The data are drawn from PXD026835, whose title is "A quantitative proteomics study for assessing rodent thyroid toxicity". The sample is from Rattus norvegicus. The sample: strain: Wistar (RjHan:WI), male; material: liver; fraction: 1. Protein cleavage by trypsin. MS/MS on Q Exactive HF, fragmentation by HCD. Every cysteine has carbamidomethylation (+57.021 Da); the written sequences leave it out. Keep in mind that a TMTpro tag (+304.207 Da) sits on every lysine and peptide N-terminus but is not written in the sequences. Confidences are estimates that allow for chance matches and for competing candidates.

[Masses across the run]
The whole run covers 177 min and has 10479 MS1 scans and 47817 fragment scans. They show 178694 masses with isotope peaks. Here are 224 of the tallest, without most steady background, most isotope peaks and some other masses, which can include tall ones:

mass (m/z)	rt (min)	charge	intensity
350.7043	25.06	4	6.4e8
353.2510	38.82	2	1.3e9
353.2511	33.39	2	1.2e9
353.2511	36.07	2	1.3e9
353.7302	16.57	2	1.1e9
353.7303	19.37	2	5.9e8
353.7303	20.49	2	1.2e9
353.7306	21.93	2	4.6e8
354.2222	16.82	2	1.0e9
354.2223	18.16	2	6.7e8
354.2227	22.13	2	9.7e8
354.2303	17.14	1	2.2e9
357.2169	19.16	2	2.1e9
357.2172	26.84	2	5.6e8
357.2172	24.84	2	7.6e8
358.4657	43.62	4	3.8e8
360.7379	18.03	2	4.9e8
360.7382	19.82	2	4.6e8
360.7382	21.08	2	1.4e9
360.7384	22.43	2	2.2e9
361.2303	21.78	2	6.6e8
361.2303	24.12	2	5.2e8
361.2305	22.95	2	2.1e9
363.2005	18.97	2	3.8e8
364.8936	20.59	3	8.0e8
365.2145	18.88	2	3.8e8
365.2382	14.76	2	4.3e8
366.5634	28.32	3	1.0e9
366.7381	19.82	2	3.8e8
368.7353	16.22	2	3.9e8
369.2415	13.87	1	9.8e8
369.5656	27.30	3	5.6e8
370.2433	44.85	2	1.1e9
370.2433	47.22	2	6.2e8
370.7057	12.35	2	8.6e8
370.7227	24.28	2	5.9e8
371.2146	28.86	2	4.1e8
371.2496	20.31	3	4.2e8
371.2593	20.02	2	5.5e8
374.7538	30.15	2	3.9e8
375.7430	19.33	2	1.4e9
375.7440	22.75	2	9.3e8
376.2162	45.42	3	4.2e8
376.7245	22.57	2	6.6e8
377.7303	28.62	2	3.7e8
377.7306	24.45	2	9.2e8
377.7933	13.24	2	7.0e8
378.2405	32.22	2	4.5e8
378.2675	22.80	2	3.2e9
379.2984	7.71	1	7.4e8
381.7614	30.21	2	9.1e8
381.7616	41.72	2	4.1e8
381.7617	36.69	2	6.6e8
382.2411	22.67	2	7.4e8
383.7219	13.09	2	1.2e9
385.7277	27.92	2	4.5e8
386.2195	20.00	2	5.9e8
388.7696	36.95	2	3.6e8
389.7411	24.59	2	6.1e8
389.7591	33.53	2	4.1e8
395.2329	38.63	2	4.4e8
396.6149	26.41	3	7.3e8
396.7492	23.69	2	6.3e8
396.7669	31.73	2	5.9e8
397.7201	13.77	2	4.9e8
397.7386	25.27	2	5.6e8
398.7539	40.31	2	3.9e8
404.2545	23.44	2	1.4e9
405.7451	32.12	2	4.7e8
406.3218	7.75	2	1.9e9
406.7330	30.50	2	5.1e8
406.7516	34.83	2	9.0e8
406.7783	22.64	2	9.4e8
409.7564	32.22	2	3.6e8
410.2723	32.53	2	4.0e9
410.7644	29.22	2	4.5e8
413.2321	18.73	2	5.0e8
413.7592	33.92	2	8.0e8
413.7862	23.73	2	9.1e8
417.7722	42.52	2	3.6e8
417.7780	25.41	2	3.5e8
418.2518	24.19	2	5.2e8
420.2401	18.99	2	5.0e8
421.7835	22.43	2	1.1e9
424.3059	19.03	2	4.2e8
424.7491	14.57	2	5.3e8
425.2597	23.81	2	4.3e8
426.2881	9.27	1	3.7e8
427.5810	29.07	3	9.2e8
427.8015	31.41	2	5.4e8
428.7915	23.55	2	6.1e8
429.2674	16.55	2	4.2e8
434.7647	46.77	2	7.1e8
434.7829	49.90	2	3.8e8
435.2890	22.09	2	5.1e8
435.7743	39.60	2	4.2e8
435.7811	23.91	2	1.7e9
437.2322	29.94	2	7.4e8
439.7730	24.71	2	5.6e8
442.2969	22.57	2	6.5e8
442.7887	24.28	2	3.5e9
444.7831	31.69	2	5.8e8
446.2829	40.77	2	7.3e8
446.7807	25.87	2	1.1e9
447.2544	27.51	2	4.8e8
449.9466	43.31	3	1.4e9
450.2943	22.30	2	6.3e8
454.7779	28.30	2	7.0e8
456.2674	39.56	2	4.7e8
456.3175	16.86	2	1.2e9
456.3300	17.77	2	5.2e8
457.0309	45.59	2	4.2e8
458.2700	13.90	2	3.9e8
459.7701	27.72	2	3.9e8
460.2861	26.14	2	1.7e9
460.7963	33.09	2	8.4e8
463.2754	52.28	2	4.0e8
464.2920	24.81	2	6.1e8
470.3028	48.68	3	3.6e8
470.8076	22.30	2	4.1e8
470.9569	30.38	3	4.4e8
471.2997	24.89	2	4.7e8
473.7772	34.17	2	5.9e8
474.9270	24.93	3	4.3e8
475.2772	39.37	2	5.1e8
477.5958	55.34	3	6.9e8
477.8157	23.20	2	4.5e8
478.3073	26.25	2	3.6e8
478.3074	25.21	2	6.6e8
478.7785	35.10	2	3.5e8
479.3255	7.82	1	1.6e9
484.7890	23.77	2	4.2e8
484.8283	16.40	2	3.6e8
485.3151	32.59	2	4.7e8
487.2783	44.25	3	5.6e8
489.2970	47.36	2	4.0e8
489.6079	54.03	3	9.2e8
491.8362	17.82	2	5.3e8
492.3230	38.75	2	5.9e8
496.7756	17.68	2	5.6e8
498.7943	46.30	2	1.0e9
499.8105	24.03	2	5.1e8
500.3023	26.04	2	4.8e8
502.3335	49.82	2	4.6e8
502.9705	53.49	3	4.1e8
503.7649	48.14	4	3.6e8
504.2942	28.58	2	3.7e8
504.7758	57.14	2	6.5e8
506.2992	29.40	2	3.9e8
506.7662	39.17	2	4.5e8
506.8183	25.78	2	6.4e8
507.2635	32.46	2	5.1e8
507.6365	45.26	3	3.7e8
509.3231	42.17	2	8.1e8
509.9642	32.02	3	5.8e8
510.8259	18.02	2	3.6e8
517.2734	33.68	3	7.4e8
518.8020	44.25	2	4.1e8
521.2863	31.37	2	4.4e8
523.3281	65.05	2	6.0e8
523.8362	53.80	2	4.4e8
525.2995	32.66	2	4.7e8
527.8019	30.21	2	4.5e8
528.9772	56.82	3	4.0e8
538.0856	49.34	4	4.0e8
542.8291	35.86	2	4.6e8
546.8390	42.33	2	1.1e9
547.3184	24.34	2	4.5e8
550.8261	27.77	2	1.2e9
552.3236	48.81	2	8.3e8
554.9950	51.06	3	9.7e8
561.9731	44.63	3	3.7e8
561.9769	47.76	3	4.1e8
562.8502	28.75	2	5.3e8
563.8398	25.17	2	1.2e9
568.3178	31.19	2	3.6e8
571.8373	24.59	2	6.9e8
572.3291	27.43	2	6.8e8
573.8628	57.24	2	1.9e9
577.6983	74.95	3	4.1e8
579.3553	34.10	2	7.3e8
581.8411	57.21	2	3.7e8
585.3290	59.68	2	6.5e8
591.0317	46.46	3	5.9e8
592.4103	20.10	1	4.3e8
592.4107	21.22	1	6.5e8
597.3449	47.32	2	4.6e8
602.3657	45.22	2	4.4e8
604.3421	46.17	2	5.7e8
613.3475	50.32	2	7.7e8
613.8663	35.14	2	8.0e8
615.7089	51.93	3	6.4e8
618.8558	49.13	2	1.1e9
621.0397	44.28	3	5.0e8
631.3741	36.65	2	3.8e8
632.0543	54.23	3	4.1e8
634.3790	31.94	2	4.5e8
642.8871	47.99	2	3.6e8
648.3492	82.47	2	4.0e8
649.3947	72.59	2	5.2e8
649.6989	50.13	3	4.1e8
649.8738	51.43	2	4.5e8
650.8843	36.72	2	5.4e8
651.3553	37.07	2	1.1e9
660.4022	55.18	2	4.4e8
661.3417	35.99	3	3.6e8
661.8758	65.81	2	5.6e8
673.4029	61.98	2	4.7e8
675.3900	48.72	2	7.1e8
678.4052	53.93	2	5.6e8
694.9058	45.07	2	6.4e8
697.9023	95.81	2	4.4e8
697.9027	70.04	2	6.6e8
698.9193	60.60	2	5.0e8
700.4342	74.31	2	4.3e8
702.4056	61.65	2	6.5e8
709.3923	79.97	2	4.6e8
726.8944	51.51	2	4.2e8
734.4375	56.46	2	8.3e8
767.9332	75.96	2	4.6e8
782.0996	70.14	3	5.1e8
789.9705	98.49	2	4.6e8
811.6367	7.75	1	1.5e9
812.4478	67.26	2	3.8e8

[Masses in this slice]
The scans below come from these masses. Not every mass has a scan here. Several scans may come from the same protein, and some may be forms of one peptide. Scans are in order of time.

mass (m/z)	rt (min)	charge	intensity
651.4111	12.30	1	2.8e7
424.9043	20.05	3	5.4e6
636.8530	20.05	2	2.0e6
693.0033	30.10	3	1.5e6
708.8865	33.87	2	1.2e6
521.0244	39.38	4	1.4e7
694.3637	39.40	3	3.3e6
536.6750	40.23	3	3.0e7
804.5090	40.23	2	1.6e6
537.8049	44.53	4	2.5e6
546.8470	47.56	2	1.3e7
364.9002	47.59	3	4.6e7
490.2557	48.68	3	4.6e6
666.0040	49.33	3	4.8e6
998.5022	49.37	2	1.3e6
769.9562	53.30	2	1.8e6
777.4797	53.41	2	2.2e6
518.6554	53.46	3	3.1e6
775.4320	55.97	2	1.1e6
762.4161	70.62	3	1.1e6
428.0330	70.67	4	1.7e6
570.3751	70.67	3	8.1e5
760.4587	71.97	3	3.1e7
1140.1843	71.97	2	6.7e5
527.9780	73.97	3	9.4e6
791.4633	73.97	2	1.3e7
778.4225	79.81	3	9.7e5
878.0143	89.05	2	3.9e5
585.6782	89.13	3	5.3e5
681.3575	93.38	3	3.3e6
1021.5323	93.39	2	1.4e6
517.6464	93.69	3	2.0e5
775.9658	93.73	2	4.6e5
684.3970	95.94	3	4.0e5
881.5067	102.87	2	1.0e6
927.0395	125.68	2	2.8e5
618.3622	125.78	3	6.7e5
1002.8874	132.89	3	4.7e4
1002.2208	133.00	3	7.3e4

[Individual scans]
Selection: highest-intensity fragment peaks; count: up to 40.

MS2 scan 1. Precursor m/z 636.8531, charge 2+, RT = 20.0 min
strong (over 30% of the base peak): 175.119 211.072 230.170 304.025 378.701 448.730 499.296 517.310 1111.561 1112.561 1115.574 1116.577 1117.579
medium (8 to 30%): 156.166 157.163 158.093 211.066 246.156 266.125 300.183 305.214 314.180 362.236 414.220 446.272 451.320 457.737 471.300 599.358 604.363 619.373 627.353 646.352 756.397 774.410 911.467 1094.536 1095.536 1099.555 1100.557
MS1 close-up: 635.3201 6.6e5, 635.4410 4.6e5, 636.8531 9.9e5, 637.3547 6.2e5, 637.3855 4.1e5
Assignments: 175.119 -> y1 +R; 246.156 -> y2 +A; 446.272 -> y4 +SL; 517.310 -> y5 +A; 646.352 -> y6 +E; 774.410 -> y7 +Q; 911.467 -> y8 +H; 362.236 -> b1 +G; 499.296 -> b2 +H; 627.353 -> b3 +Q; 756.397 -> b4 +E; 378.701 -> b4++; 414.220 -> b5++ +A; 457.737 -> b6++ +S; 158.093 -> y1-NH3; 448.730 -> b6-H2O++; 471.300 -> a2; 599.358 -> a3; 266.125 -> internal HQ; 305.214 -> tag ion
Plausible peptides:
  GHQEASLAR (prob. 99%)

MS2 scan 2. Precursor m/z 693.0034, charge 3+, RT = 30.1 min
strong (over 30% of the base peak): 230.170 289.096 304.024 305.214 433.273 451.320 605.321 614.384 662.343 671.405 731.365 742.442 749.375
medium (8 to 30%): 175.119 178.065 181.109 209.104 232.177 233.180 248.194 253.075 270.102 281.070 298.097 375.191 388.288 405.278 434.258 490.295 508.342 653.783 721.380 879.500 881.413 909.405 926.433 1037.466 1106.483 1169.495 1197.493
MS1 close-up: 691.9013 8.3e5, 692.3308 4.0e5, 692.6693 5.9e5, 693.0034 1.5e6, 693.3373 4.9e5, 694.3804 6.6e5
Assignments: 451.320 -> y1 +K; 614.384 -> y2 +Y; 671.405 -> y3 +G; 742.442 -> y4 +A; 879.500 -> y5 +H; 433.273 -> b1 +Q; 490.295 -> b2 +G; 605.321 -> b3 +D; 662.343 -> b4 +G; 749.375 -> b5 +S; 909.405 -> b6 +C; 1037.466 -> b7 +Q; 1197.493 -> b8 +C; 731.365 -> b5-H2O; 405.278 -> a1; 721.380 -> a5; 881.413 -> a6; 1169.495 -> a8; 181.109 -> internal HA-CO; 209.104 -> internal HA; 270.102 -> internal CH-CO; 289.096 -> internal CQ; 298.097 -> internal CH; 305.214 -> tag ion
Plausible peptides:
  QGDGSCQCHAGYK with an M+1 precursor (prob. 99%)

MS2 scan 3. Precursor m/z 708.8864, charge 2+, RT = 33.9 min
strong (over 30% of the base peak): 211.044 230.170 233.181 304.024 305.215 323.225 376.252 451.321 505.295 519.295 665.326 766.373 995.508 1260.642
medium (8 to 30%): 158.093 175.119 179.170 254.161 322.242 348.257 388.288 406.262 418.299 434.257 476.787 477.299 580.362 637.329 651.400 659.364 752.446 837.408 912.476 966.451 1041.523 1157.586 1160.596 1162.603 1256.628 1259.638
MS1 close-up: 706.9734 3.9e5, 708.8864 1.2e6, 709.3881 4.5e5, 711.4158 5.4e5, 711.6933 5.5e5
Assignments: 451.321 -> y1 +K; 580.362 -> y2 +E; 651.400 -> y3 +A; 752.446 -> y4 +T; 912.476 -> y5 +C; 1041.523 -> y6 +E; 376.252 -> b1 +A; 505.295 -> b2 +E; 665.326 -> b3 +C; 766.373 -> b4 +T; 837.408 -> b5 +A; 966.451 -> b6 +E; 348.257 -> a1; 477.299 -> a2; 637.329 -> a3; 305.215 -> tag ion
Plausible peptides:
  AECTAEK (prob. 99%)

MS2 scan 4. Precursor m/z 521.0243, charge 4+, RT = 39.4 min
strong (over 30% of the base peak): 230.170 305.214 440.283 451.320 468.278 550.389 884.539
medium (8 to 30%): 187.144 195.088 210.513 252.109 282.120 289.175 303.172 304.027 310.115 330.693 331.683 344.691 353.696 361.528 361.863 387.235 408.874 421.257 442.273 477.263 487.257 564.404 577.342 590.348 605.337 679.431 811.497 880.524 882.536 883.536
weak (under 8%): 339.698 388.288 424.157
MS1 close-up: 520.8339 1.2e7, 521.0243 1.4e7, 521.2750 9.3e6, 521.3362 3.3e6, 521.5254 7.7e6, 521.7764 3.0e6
Assignments: 451.320 -> y1 +K; 550.389 -> y2 +V; 679.431 -> y3 +E; 468.278 -> b1 +Y; 605.337 -> b2 +H; 303.172 -> b2++; 353.696 -> b3++ +T; 344.691 -> b3-H2O++; 487.257 -> b6-H2O++; 440.283 -> a1; 577.342 -> a2; 195.088 -> internal GH; 252.109 -> internal HN; 310.115 -> internal N(deam)GH; 424.157 -> internal N(deam)GHN; 305.214 -> tag ion
Plausible peptides:
  YHTIN(deam)GHNCEVK (prob. 85%)
  YHTINGHN(deam)CEVK (prob. 10%)

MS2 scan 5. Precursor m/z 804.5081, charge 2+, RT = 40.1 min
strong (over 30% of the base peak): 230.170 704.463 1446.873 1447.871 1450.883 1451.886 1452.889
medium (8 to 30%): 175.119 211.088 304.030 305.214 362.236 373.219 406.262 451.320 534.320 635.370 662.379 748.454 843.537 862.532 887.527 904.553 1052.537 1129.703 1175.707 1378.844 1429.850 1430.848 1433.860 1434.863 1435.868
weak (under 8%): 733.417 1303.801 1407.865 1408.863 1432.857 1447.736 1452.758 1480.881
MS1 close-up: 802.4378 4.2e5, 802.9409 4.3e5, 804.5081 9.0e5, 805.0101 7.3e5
Assignments: 451.320 -> y1 +K; 704.463 -> y4 +PGV; 406.262 -> b1 +T; 534.320 -> b2 +Q; 635.370 -> b3 +T; 748.454 -> b4 +L; 904.553 -> b5 +R; 843.537 -> y5-NH3; 887.527 -> b5-NH3; 305.214 -> tag ion
Plausible peptides:
  TQTLRPGVK (prob. 99%)

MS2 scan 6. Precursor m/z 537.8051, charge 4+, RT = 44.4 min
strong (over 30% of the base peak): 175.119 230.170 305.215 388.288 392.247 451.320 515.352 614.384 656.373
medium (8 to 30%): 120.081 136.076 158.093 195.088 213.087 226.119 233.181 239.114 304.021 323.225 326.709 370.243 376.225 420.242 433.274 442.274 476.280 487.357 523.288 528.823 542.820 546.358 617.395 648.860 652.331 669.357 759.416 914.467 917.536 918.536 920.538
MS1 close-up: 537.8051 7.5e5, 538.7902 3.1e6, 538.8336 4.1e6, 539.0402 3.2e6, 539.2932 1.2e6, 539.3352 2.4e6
Assignments: 451.320 -> y1 +K; 614.384 -> y2 +Y; 376.225 -> y3++ +H; 392.247 -> b1 +S; 523.288 -> b2 +M; 652.331 -> b3 +E; 542.820 -> b4++ +K; 648.860 -> b6++ +PD; 136.076 -> Y immonium; 305.215 -> tag ion
Plausible peptides:
  SMEKPDTHYK (prob. 99%)

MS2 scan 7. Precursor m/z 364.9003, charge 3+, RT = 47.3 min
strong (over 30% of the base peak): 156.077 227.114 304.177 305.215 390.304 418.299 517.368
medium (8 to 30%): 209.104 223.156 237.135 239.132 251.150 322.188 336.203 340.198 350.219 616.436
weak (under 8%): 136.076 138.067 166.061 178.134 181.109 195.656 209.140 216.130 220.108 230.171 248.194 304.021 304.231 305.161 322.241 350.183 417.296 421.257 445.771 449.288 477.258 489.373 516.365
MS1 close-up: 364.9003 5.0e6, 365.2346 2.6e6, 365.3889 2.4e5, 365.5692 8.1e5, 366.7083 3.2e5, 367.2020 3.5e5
Assignments: 156.077 -> y1 +H; 227.114 -> y2 +A; 340.198 -> y3 +L; 477.258 -> y4 +H; 239.132 -> y4++; 418.299 -> b1 +I; 517.368 -> b2 +V; 616.436 -> b3 +V; 138.067 -> y1-H2O; 209.104 -> y2-H2O; 322.188 -> y3-H2O; 390.304 -> a1; 489.373 -> a2; 209.140 -> internal VH-CO; 223.156 -> internal HL-CO; 237.135 -> internal VH; 251.150 -> internal HL; 336.203 -> internal VVH; 350.219 -> internal VHL; 421.257 -> internal VHLA; 449.288 -> internal VVHL; 305.215 -> tag ion
Plausible peptides:
  IVVHLAH (prob. 99%)

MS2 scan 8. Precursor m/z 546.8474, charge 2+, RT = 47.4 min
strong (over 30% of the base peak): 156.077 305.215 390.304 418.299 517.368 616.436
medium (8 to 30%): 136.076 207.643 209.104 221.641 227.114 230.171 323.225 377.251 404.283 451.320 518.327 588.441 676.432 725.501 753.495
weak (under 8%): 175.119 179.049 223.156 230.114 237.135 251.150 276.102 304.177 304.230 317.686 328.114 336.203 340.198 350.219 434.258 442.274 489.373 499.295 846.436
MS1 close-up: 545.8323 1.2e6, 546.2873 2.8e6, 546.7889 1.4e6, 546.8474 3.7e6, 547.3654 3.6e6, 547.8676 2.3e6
Same neutral mass as scan 7, in a different charge state and at about the same time. Shared peaks include scan 7's b1, b2, b3, y1, y2 and y3.
Assignments: 156.077 -> y1 +H; 227.114 -> y2 +A; 340.198 -> y3 +L; 418.299 -> b1 +I; 517.368 -> b2 +V; 616.436 -> b3 +V; 753.495 -> b4 +H; 377.251 -> b4++; 209.104 -> y2-H2O; 390.304 -> a1; 489.373 -> a2; 588.441 -> a3; 725.501 -> a4; 223.156 -> internal HL-CO; 237.135 -> internal VH; 251.150 -> internal HL; 336.203 -> internal VVH; 350.219 -> internal VHL; 305.215 -> tag ion
Plausible peptides:
  IVVHLAH (prob. 99%)

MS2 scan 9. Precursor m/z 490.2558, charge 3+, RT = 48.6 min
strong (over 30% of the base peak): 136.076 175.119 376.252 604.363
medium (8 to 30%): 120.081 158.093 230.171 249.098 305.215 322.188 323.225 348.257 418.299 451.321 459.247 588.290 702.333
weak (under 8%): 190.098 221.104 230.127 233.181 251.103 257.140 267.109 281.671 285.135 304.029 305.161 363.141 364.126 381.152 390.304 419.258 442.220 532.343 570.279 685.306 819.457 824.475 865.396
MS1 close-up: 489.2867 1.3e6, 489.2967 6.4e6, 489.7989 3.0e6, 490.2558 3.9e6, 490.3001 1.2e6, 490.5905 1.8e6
Assignments: 175.119 -> y1 +R; 322.188 -> y2 +F; 459.247 -> y3 +H; 230.127 -> y3++; 588.290 -> y4 +E; 702.333 -> y5 +N; 865.396 -> y6 +Y; 376.252 -> b1 +A; 604.363 -> b3 +LD; 158.093 -> y1-NH3; 305.161 -> y2-NH3; 442.220 -> y3-NH3; 570.279 -> y4-H2O; 685.306 -> y5-NH3; 348.257 -> a1; 249.098 -> internal EH-H2O; 257.140 -> internal HF-CO; 267.109 -> internal EH; 285.135 -> internal HF; 363.141 -> internal NEH-H2O; 381.152 -> internal NEH; 120.081 -> F immonium; 136.076 -> Y immonium; 305.215 -> tag ion
Plausible peptides:
  ALDYNEHFR (prob. 99%)

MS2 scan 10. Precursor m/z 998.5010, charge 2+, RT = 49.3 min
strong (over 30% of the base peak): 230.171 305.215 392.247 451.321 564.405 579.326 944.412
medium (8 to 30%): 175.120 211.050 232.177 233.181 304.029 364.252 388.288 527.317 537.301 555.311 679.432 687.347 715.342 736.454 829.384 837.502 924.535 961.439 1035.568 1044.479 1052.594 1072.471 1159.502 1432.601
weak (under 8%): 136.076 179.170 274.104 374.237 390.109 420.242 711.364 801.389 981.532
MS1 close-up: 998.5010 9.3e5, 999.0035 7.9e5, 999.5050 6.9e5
Assignments: 451.321 -> y1 +K; 564.405 -> y2 +I; 679.432 -> y3 +D; 736.454 -> y4 +G; 837.502 -> y5 +T; 924.535 -> y6 +S; 1052.594 -> y7 +Q; 392.247 -> b1 +S; 555.311 -> b2 +Y; 715.342 -> b3 +C; 829.384 -> b4 +N; 944.412 -> b5 +D; 1072.471 -> b6 +Q; 1159.502 -> b7 +S; 1432.601 -> b10 +TGD; 1035.568 -> y7-NH3; 537.301 -> b2-H2O; 364.252 -> a1; 527.317 -> a2; 687.347 -> a3; 801.389 -> a4; 1044.479 -> a6; 274.104 -> internal TGD; 390.109 -> internal CND; 136.076 -> Y immonium; 305.215 -> tag ion
Plausible peptides:
  SYCNDQSTGDIK (prob. 99%)

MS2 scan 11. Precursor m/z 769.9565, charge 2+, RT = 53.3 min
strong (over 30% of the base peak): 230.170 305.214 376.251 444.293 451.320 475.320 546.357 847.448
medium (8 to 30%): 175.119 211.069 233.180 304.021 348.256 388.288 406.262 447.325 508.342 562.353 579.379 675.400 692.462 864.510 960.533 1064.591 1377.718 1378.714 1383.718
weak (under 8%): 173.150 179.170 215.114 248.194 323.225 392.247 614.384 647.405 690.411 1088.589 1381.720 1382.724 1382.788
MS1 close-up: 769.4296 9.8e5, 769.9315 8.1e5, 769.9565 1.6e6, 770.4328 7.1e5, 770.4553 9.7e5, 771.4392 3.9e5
Assignments: 451.320 -> y1 +K; 579.379 -> y2 +Q; 692.462 -> y3 +L; 864.510 -> y5 +GD; 1064.591 -> y7 +AE; 376.251 -> b1 +A; 475.320 -> b2 +V; 546.357 -> b3 +A; 675.400 -> b4 +E; 847.448 -> b6 +GD; 960.533 -> b7 +L; 1088.589 -> b8 +Q; 562.353 -> y2-NH3; 348.256 -> a1; 447.325 -> a2; 647.405 -> a4; 305.214 -> tag ion
Plausible peptides:
  AVAEGDLQK (prob. 99%)

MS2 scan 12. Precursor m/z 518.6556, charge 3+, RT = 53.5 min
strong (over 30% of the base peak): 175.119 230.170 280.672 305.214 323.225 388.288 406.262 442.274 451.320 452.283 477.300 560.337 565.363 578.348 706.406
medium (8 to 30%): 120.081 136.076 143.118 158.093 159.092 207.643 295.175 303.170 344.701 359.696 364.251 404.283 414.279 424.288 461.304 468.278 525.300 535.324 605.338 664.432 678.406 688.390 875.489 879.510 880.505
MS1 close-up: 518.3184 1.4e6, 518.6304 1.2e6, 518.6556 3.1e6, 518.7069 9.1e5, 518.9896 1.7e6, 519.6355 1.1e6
Assignments: 451.320 -> y1 +K; 565.363 -> y2 +N; 664.432 -> y3 +V; 406.262 -> b1 +T; 477.300 -> b2 +A; 578.348 -> b3 +T; 706.406 -> b4 +Q; 560.337 -> b3-H2O; 688.390 -> b4-H2O; 678.406 -> a4; 305.214 -> tag ion
Plausible peptides:
  TATQLAVNK (prob. 99%)

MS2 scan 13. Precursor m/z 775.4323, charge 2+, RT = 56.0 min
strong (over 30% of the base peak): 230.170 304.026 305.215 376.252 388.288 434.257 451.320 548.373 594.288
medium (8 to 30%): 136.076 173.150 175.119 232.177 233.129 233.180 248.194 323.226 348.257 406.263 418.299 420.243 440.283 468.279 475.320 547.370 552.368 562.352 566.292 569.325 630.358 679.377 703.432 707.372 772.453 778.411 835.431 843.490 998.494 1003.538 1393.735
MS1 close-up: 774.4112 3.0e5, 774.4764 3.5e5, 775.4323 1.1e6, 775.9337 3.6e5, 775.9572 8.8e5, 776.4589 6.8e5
Assignments: 451.320 -> y1 +K; 552.368 -> y2 +T; 772.453 -> y4 +GY; 843.490 -> y5 +A; 434.257 -> b1 +E; 594.288 -> b2 +C; 707.372 -> b3 +I; 778.411 -> b4 +A; 835.431 -> b5 +G; 998.494 -> b6 +Y; 406.263 -> a1; 566.292 -> a2; 679.377 -> a3; 136.076 -> Y immonium; 305.215 -> tag ion
Plausible peptides:
  ECIAGYTK (prob. 99%)

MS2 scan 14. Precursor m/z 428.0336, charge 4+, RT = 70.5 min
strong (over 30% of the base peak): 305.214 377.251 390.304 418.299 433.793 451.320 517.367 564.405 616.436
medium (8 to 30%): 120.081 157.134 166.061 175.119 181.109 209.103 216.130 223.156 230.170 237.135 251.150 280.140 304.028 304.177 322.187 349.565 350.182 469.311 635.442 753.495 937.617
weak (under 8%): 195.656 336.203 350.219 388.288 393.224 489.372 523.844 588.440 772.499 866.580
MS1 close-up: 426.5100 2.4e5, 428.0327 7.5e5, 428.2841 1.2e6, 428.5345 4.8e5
Relative to scan 8, the neutral mass is about 616.43 Da heavier. Recurring here: scan 8's b1, b2, b3, b4 and b4++. Moved by the same mass: that scan's y1 to 772.499 (y4 here).
Assignments: 451.320 -> y1 +K; 564.405 -> y2 +L; 635.442 -> y3 +A; 772.499 -> y4 +H; 418.299 -> b1 +I; 517.367 -> b2 +V; 616.436 -> b3 +V; 753.495 -> b4 +H; 377.251 -> b4++; 866.580 -> b5 +L; 433.793 -> b5++; 937.617 -> b6 +A; 469.311 -> b6++; 390.304 -> a1; 489.372 -> a2; 588.440 -> a3; 181.109 -> internal AH-CO; 209.103 -> internal AH; 223.156 -> internal HL-CO; 237.135 -> internal VH; 251.150 -> internal HL; 280.140 -> internal AHA; 322.187 -> internal HLA; 336.203 -> internal VVH; 350.219 -> internal VHL; 393.224 -> internal LAHA; 305.214 -> tag ion
Plausible peptides:
  IVVHLAHALK (prob. 99%)

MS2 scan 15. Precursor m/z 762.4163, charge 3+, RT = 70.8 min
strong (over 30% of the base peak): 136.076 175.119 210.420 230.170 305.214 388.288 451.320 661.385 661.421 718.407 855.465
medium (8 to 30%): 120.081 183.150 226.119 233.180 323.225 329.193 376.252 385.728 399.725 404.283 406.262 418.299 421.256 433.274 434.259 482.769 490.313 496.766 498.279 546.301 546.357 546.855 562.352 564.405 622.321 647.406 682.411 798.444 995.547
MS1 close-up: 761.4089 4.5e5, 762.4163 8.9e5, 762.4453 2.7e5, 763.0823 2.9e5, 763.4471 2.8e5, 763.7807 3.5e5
Assignments: 175.119 -> y1 +R; 421.256 -> y3 +FV; 562.352 -> b3 +GSL; 661.421 -> b4 +V; 120.081 -> F immonium; 305.214 -> tag ion
Plausible peptides:
  GSLVPASHANLQAAQDFVR (prob. 60%)

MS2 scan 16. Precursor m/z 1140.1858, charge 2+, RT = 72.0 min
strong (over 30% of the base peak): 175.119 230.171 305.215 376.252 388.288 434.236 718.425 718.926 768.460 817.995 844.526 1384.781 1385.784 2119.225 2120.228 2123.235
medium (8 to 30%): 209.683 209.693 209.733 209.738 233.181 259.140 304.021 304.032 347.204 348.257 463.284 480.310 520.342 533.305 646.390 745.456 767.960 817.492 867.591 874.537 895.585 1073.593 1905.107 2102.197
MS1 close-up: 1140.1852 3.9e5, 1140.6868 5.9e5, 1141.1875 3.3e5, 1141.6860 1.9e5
Assignments: 175.119 -> y1 +R; 347.204 -> y3 +AT; 434.236 -> y4 +S; 533.305 -> y5 +V; 646.390 -> y6 +I; 745.456 -> y7 +V; 844.526 -> y8 +V; 1073.593 -> y10 +ND; 1384.781 -> y13 +PTL; 376.252 -> b1 +A; 463.284 -> b2 +S; 895.585 -> b3 +K; 718.425 -> b8++; 767.960 -> b9++ +V; 817.492 -> b10++ +V; 259.140 -> y2-NH3; 348.257 -> a1; 867.591 -> a3; 520.342 -> internal SK; 305.215 -> tag ion; 817.995 -> b10++ 13C
Plausible peptides:
  ASKPTLNDVVIVSATR (prob. 99%)

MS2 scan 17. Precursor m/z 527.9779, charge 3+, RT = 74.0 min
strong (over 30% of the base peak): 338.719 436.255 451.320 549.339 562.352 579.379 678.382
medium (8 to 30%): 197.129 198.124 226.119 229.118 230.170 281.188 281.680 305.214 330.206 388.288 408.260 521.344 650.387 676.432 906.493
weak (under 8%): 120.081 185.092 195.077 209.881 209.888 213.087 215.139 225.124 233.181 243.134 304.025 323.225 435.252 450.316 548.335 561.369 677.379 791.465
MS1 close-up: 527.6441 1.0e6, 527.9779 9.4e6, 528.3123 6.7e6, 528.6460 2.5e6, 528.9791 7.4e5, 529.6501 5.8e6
Assignments: 451.320 -> y1 +K; 579.379 -> y2 +Q; 676.432 -> y3 +P; 338.719 -> y3++; 436.255 -> b1 +M; 549.339 -> b2 +L; 678.382 -> b3 +E; 791.465 -> b4 +I; 906.493 -> b5 +D; 561.369 -> y2-H2O; 562.352 -> y2-NH3; 281.680 -> y2-NH3++; 330.206 -> y3-NH3++; 408.260 -> a1; 521.344 -> a2; 650.387 -> a3; 185.092 -> internal DP-CO; 198.124 -> internal PQ-CO; 213.087 -> internal DP; 215.139 -> internal LE-CO; 225.124 -> internal LE-H2O; 226.119 -> internal PQ; 229.118 -> internal ID; 243.134 -> internal LE; 305.214 -> tag ion
Plausible peptides:
  MLEIDPQK (prob. 99%)

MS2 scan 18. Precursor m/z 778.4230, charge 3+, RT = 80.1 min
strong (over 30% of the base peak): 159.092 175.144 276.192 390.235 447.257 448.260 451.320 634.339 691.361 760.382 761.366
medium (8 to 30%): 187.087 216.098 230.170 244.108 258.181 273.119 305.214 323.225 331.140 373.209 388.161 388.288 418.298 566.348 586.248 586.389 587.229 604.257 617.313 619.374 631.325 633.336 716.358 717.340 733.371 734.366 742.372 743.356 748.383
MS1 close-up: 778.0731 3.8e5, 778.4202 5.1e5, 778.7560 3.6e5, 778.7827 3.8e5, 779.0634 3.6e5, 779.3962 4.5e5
Assignments: 451.320 -> y1 +K; 566.348 -> y2 +D; 305.214 -> tag ion
Plausible peptides:
  YRDPLETLSQVCDK with an M+1 precursor (prob. 50%)

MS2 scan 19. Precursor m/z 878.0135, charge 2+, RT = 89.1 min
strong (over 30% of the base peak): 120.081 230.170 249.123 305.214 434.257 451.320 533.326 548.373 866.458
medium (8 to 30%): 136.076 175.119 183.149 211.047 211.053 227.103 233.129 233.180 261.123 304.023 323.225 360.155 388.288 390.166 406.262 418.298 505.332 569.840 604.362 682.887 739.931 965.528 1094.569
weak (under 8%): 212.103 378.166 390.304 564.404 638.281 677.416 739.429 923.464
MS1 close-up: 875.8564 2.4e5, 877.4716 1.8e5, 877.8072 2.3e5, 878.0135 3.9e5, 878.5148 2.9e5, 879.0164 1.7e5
Assignments: 451.320 -> y1 +K; 548.373 -> y2 +P; 434.257 -> b1 +E; 533.326 -> b2 +V; 604.362 -> b3 +A; 866.458 -> b5 +FD; 965.528 -> b6 +V; 1094.569 -> b7 +E; 406.262 -> a1; 505.332 -> a2; 120.081 -> F immonium; 305.214 -> tag ion
Plausible peptides:
  EVAFDVEIPK (prob. 99%)

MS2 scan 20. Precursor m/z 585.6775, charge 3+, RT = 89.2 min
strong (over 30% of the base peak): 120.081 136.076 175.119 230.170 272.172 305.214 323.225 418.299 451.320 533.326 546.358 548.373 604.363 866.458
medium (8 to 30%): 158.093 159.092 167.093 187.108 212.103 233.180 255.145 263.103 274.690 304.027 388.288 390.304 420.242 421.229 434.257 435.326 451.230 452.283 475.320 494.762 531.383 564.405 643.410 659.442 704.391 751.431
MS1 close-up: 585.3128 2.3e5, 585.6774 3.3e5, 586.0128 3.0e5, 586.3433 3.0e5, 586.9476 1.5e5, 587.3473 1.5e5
The same neutral mass as scan 19, in a different charge state and at about the same time. Recurring here: that scan's b1, b2, b3, b5, y1 and y2.
Assignments: 451.320 -> y1 +K; 548.373 -> y2 +P; 274.690 -> y2++; 434.257 -> b1 +E; 533.326 -> b2 +V; 604.363 -> b3 +A; 751.431 -> b4 +F; 866.458 -> b5 +D; 120.081 -> F immonium; 305.214 -> tag ion
Plausible peptides:
  EVAFDVEIPK (prob. 99%)

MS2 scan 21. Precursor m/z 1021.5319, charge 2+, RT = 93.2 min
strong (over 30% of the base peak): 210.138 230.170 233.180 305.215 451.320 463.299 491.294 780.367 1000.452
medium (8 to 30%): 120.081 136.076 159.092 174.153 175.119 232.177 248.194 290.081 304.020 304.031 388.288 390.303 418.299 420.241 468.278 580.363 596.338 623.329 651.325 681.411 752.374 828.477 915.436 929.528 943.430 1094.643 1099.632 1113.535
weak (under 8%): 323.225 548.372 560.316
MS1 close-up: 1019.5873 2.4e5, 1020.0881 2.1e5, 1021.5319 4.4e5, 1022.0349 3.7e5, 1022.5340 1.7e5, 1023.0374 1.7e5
Assignments: 451.320 -> y1 +K; 580.363 -> y2 +E; 681.411 -> y3 +T; 828.477 -> y4 +F; 929.528 -> y5 +T; 1099.632 -> y7 +GL; 491.294 -> b1 +W; 651.325 -> b2 +C; 780.367 -> b3 +E; 943.430 -> b4 +Y; 1000.452 -> b5 +G; 1113.535 -> b6 +L; 463.299 -> a1; 623.329 -> a2; 752.374 -> a3; 915.436 -> a4; 290.081 -> internal CE; 120.081 -> F immonium; 136.076 -> Y immonium; 159.092 -> W immonium; 305.215 -> tag ion
Plausible peptides:
  WCEYGLTFTEK (prob. 99%)

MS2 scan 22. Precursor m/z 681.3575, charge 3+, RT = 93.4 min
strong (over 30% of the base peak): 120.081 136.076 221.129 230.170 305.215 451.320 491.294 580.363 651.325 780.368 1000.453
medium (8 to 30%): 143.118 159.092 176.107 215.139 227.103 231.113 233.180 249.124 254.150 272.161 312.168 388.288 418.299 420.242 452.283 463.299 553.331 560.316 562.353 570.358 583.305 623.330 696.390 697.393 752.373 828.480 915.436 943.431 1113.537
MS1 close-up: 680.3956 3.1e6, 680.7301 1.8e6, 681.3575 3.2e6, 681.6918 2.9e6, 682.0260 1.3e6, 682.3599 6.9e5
The same neutral mass as scan 21, at another charge and at about the same time. Shared peaks include scan 21's b2, b3, b4, b5, b6, y1, y2 and y4.
Assignments: 451.320 -> y1 +K; 580.363 -> y2 +E; 828.480 -> y4 +FT; 491.294 -> b1 +W; 651.325 -> b2 +C; 780.368 -> b3 +E; 943.431 -> b4 +Y; 1000.453 -> b5 +G; 1113.537 -> b6 +L; 562.353 -> y2-H2O; 463.299 -> a1; 623.330 -> a2; 752.373 -> a3; 915.436 -> a4; 215.139 -> internal LT; 221.129 -> internal TF-CO; 231.113 -> internal TF-H2O; 249.124 -> internal TF; 254.150 -> internal GLT-H2O; 272.161 -> internal GLT; 120.081 -> F immonium; 136.076 -> Y immonium; 159.092 -> W immonium; 305.215 -> tag ion
Plausible peptides:
  WCEYGLTFTEK (prob. 99%)

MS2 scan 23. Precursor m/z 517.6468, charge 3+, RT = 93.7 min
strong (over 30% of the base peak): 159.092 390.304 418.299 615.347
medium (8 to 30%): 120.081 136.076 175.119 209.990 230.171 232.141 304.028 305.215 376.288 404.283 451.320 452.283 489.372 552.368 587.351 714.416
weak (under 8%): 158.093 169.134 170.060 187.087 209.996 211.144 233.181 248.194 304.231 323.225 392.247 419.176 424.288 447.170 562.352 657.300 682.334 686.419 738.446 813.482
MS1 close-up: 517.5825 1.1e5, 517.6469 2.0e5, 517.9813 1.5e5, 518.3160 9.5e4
Assignments: 451.320 -> y1 +K; 552.368 -> y2 +T; 738.446 -> y3 +W; 452.283 -> b1 +F; 615.347 -> b2 +Y; 714.416 -> b3 +V; 813.482 -> b4 +V; 424.288 -> a1; 587.351 -> a2; 686.419 -> a3; 120.081 -> F immonium; 136.076 -> Y immonium; 159.092 -> W immonium; 305.215 -> tag ion
Plausible peptides:
  FYVVWTK (prob. 99%)

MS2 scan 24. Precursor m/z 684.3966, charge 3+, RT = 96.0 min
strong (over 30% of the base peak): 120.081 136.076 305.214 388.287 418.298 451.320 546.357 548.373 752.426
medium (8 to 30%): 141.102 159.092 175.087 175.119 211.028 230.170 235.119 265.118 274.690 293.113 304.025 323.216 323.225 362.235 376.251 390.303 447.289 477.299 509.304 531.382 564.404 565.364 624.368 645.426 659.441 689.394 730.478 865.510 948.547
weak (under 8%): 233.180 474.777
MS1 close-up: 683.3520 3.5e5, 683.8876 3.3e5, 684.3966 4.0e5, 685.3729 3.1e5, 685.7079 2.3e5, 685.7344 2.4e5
Assignments: 451.320 -> y1 +K; 564.404 -> y2 +L; 376.251 -> b1 +A; 477.299 -> b2 +T; 624.368 -> b3 +F; 752.426 -> b4 +Q; 865.510 -> b5 +L; 948.547 -> b6-H2O; 265.118 -> internal TY; 293.113 -> internal YE; 120.081 -> F immonium; 136.076 -> Y immonium; 305.214 -> tag ion
Plausible peptides:
  ATFQLTYEEVLK with an M+1 precursor (prob. 99%)

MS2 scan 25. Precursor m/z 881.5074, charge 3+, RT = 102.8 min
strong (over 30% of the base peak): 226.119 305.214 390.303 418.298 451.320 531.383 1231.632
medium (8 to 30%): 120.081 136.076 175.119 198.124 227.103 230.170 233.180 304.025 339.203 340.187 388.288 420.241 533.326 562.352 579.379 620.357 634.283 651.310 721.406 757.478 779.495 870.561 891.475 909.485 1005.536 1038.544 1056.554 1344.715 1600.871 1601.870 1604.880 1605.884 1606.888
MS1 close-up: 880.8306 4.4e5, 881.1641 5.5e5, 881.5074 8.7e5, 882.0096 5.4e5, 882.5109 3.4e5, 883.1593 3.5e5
Assignments: 451.320 -> y1 +K; 579.379 -> y2 +Q; 779.495 -> y4 +SI; 420.241 -> b1 +D; 533.326 -> b2 +I; 620.357 -> b3 +S; 721.406 -> b4 +T; 909.485 -> b6 +ST; 1056.554 -> b7 +F; 562.352 -> y2-NH3; 891.475 -> b6-H2O; 1038.544 -> b7-H2O; 339.203 -> internal PQL; 120.081 -> F immonium; 305.214 -> tag ion
Plausible peptides:
  DISTSTFPEPQLLQSIQK with an M+2 precursor (prob. 85%)

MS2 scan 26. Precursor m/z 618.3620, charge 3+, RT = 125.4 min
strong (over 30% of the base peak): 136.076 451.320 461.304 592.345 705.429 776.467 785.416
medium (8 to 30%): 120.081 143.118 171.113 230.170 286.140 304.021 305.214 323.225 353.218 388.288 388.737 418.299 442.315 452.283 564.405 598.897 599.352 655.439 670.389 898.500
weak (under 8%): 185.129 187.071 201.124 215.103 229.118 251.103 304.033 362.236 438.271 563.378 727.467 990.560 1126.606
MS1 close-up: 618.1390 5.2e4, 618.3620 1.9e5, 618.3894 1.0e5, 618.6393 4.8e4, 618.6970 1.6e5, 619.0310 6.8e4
Assignments: 451.320 -> y1 +K; 564.405 -> y2 +I; 727.467 -> y3 +Y; 592.345 -> y7++; 452.283 -> b1 +F; 599.352 -> b2 +F; 670.389 -> b3 +A; 785.416 -> b4 +D; 898.500 -> b5 +L; 1126.606 -> b7 +LD; 187.071 -> internal AD; 201.124 -> internal DL-CO; 229.118 -> internal DL; 120.081 -> F immonium; 136.076 -> Y immonium; 305.214 -> tag ion
Plausible peptides:
  FFADLLDYIK (prob. 99%)

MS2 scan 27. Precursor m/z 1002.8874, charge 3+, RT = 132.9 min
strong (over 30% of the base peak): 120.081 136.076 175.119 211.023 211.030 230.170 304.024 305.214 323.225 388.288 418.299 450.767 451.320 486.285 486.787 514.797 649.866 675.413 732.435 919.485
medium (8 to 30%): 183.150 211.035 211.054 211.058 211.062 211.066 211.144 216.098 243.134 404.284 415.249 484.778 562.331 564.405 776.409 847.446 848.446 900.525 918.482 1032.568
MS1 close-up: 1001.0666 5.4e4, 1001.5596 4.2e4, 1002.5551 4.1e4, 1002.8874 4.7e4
Assignments: 175.119 -> y1 +R; 776.409 -> y7; 847.446 -> y8 +A; 918.482 -> y9 +A; 562.331 -> b2 +WA; 675.413 -> b3 +L; 732.435 -> b4 +G; 900.525 -> b6 +PA; 305.214 -> tag ion; 848.446 -> y8 13C; 919.485 -> y9 13C
Plausible peptides:
  WALGPAAGSSLLLCSALLAAGCTLGLR with an M+3 precursor (prob. 90%)

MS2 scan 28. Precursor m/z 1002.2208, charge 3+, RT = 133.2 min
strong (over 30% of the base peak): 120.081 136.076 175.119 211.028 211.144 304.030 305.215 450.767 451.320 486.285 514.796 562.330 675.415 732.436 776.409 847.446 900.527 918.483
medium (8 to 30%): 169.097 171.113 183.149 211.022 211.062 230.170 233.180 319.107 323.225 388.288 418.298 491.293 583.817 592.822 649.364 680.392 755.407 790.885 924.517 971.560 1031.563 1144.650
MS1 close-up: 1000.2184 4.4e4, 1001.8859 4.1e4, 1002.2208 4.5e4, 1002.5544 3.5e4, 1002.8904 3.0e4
Assignments: 175.119 -> y1 +R; 776.409 -> y7; 847.446 -> y8 +A; 918.483 -> y9 +A; 1031.563 -> y10 +L; 1144.650 -> y11 +L; 491.293 -> b1 +W; 562.330 -> b2 +A; 675.415 -> b3 +L; 732.436 -> b4 +G; 900.527 -> b6 +PA; 971.560 -> b7 +A; 319.107 -> internal CSA; 305.215 -> tag ion
Plausible peptides:
  WALGPAAGSSLLLCSALLAAGCTLGLR with an M+1 precursor (prob. 90%)

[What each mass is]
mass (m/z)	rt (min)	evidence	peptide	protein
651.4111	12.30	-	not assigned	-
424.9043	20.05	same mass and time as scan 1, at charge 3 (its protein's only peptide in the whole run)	GHQEASLAR	Ebpl (rests on one peptide)
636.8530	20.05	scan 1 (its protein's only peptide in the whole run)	GHQEASLAR	Ebpl (rests on one peptide)
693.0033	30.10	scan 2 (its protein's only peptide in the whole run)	QGDGSCQCHAGYK with an M+1 precursor	Creld2 (rests on one peptide)
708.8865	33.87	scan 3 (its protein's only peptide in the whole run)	AECTAEK	Me3 (rests on one peptide)
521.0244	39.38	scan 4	YHTIN(deam)GHNCEVK (site uncertain)	Hnrnpa3
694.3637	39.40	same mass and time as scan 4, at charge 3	YHTIN(deam)GHNCEVK (site uncertain)	Hnrnpa3
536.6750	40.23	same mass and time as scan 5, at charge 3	TQTLRPGVK	Vdac2
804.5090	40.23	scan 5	TQTLRPGVK	Vdac2
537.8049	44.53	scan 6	SMEKPDTHYK	Igtp
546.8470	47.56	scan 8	IVVHLAH	Acat1
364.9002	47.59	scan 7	IVVHLAH	Acat1
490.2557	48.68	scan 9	ALDYNEHFR	Hprt1
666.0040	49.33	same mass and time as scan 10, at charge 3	SYCNDQSTGDIK	Hprt1
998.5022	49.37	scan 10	SYCNDQSTGDIK	Hprt1
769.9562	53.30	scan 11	AVAEGDLQK	Igtp
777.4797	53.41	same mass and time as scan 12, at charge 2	TATQLAVNK	Cct7
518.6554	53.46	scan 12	TATQLAVNK	Cct7
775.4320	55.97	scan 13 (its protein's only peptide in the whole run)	ECIAGYTK	Creld2 (rests on one peptide)
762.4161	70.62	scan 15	GSLVPASHANLQAAQDFVR (uncertain)	Itih1, if the peptide is right
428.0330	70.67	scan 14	IVVHLAHALK	Acat1
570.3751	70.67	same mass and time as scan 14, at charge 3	IVVHLAHALK	Acat1
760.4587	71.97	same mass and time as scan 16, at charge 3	ASKPTLNDVVIVSATR	Acat1
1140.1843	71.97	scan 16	ASKPTLNDVVIVSATR	Acat1
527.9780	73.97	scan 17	MLEIDPQK	Acat1
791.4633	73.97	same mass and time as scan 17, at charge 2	MLEIDPQK	Acat1
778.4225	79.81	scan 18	YRDPLETLSQVCDK with an M+1 precursor (only a guess)	Igtp, if the peptide is right
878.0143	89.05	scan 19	EVAFDVEIPK	Itih1
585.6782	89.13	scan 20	EVAFDVEIPK	Itih1
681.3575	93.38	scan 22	WCEYGLTFTEK	Vdac2
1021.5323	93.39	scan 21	WCEYGLTFTEK	Vdac2
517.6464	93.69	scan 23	FYVVWTK	Igtp
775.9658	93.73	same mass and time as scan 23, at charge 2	FYVVWTK	Igtp
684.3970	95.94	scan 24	ATFQLTYEEVLK with an M+1 precursor	Itih1
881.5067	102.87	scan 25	DISTSTFPEPQLLQSIQK with an M+2 precursor	Igtp
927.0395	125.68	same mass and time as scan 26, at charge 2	FFADLLDYIK	Hprt1
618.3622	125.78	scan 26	FFADLLDYIK	Hprt1
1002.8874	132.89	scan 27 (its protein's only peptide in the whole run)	WALGPAAGSSLLLCSALLAAGCTLGLR with an M+3 precursor	Ebpl (rests on one peptide)
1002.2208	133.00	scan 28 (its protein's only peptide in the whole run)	WALGPAAGSSLLLCSALLAAGCTLGLR with an M+1 precursor	Ebpl (rests on one peptide)

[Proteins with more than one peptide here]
- Scans 1, 27 and 28: 2 peptides of Emopamil binding protein-like (Predicted), isoform CRA_a (Ebpl, A6K6B7). These scans cover residues 5-31 and 195-203 of its 206 residues.
- Scans 2 and 13: 2 peptides of Protein disulfide isomerase Creld2 (Creld2, Q4G063). These scans cover residues 158-170 and 273-280 of its 349 residues.
- Scans 5, 21 and 22: 2 peptides of Non-selective voltage-gated ion channel VDAC2 (Vdac2, P81155). These scans cover residues 76-86 and 260-268 of its 295 residues.
- Scans 6, 11, 23 and 25: 4 peptides of Ac2-233 (Igtp, Q7TPJ1). These scans cover residues 569-577, 702-708, 712-729 and 1374-1383 of its 1431 residues. Scan 18 may belong here too.
- Scans 7, 8, 14, 16 and 17: 4 peptides of Acetyl-CoA acetyltransferase, mitochondrial (Acat1, P17764). These scans cover residues 31-46, 363-370 and 391-400 of its 424 residues.
- Scans 9, 10 and 26: 3 peptides of Hypoxanthine-guanine phosphoribosyltransferase (Hprt1, P27605). These scans cover residues 74-83, 104-115 and 192-200 of its 218 residues.
- Scans 19, 20 and 24: 2 peptides of Inter-alpha-trypsin inhibitor heavy chain H1 (Itih1, B2RYM3). These scans cover residues 78-87 and 152-163 of its 904 residues. Scan 15 may belong here too.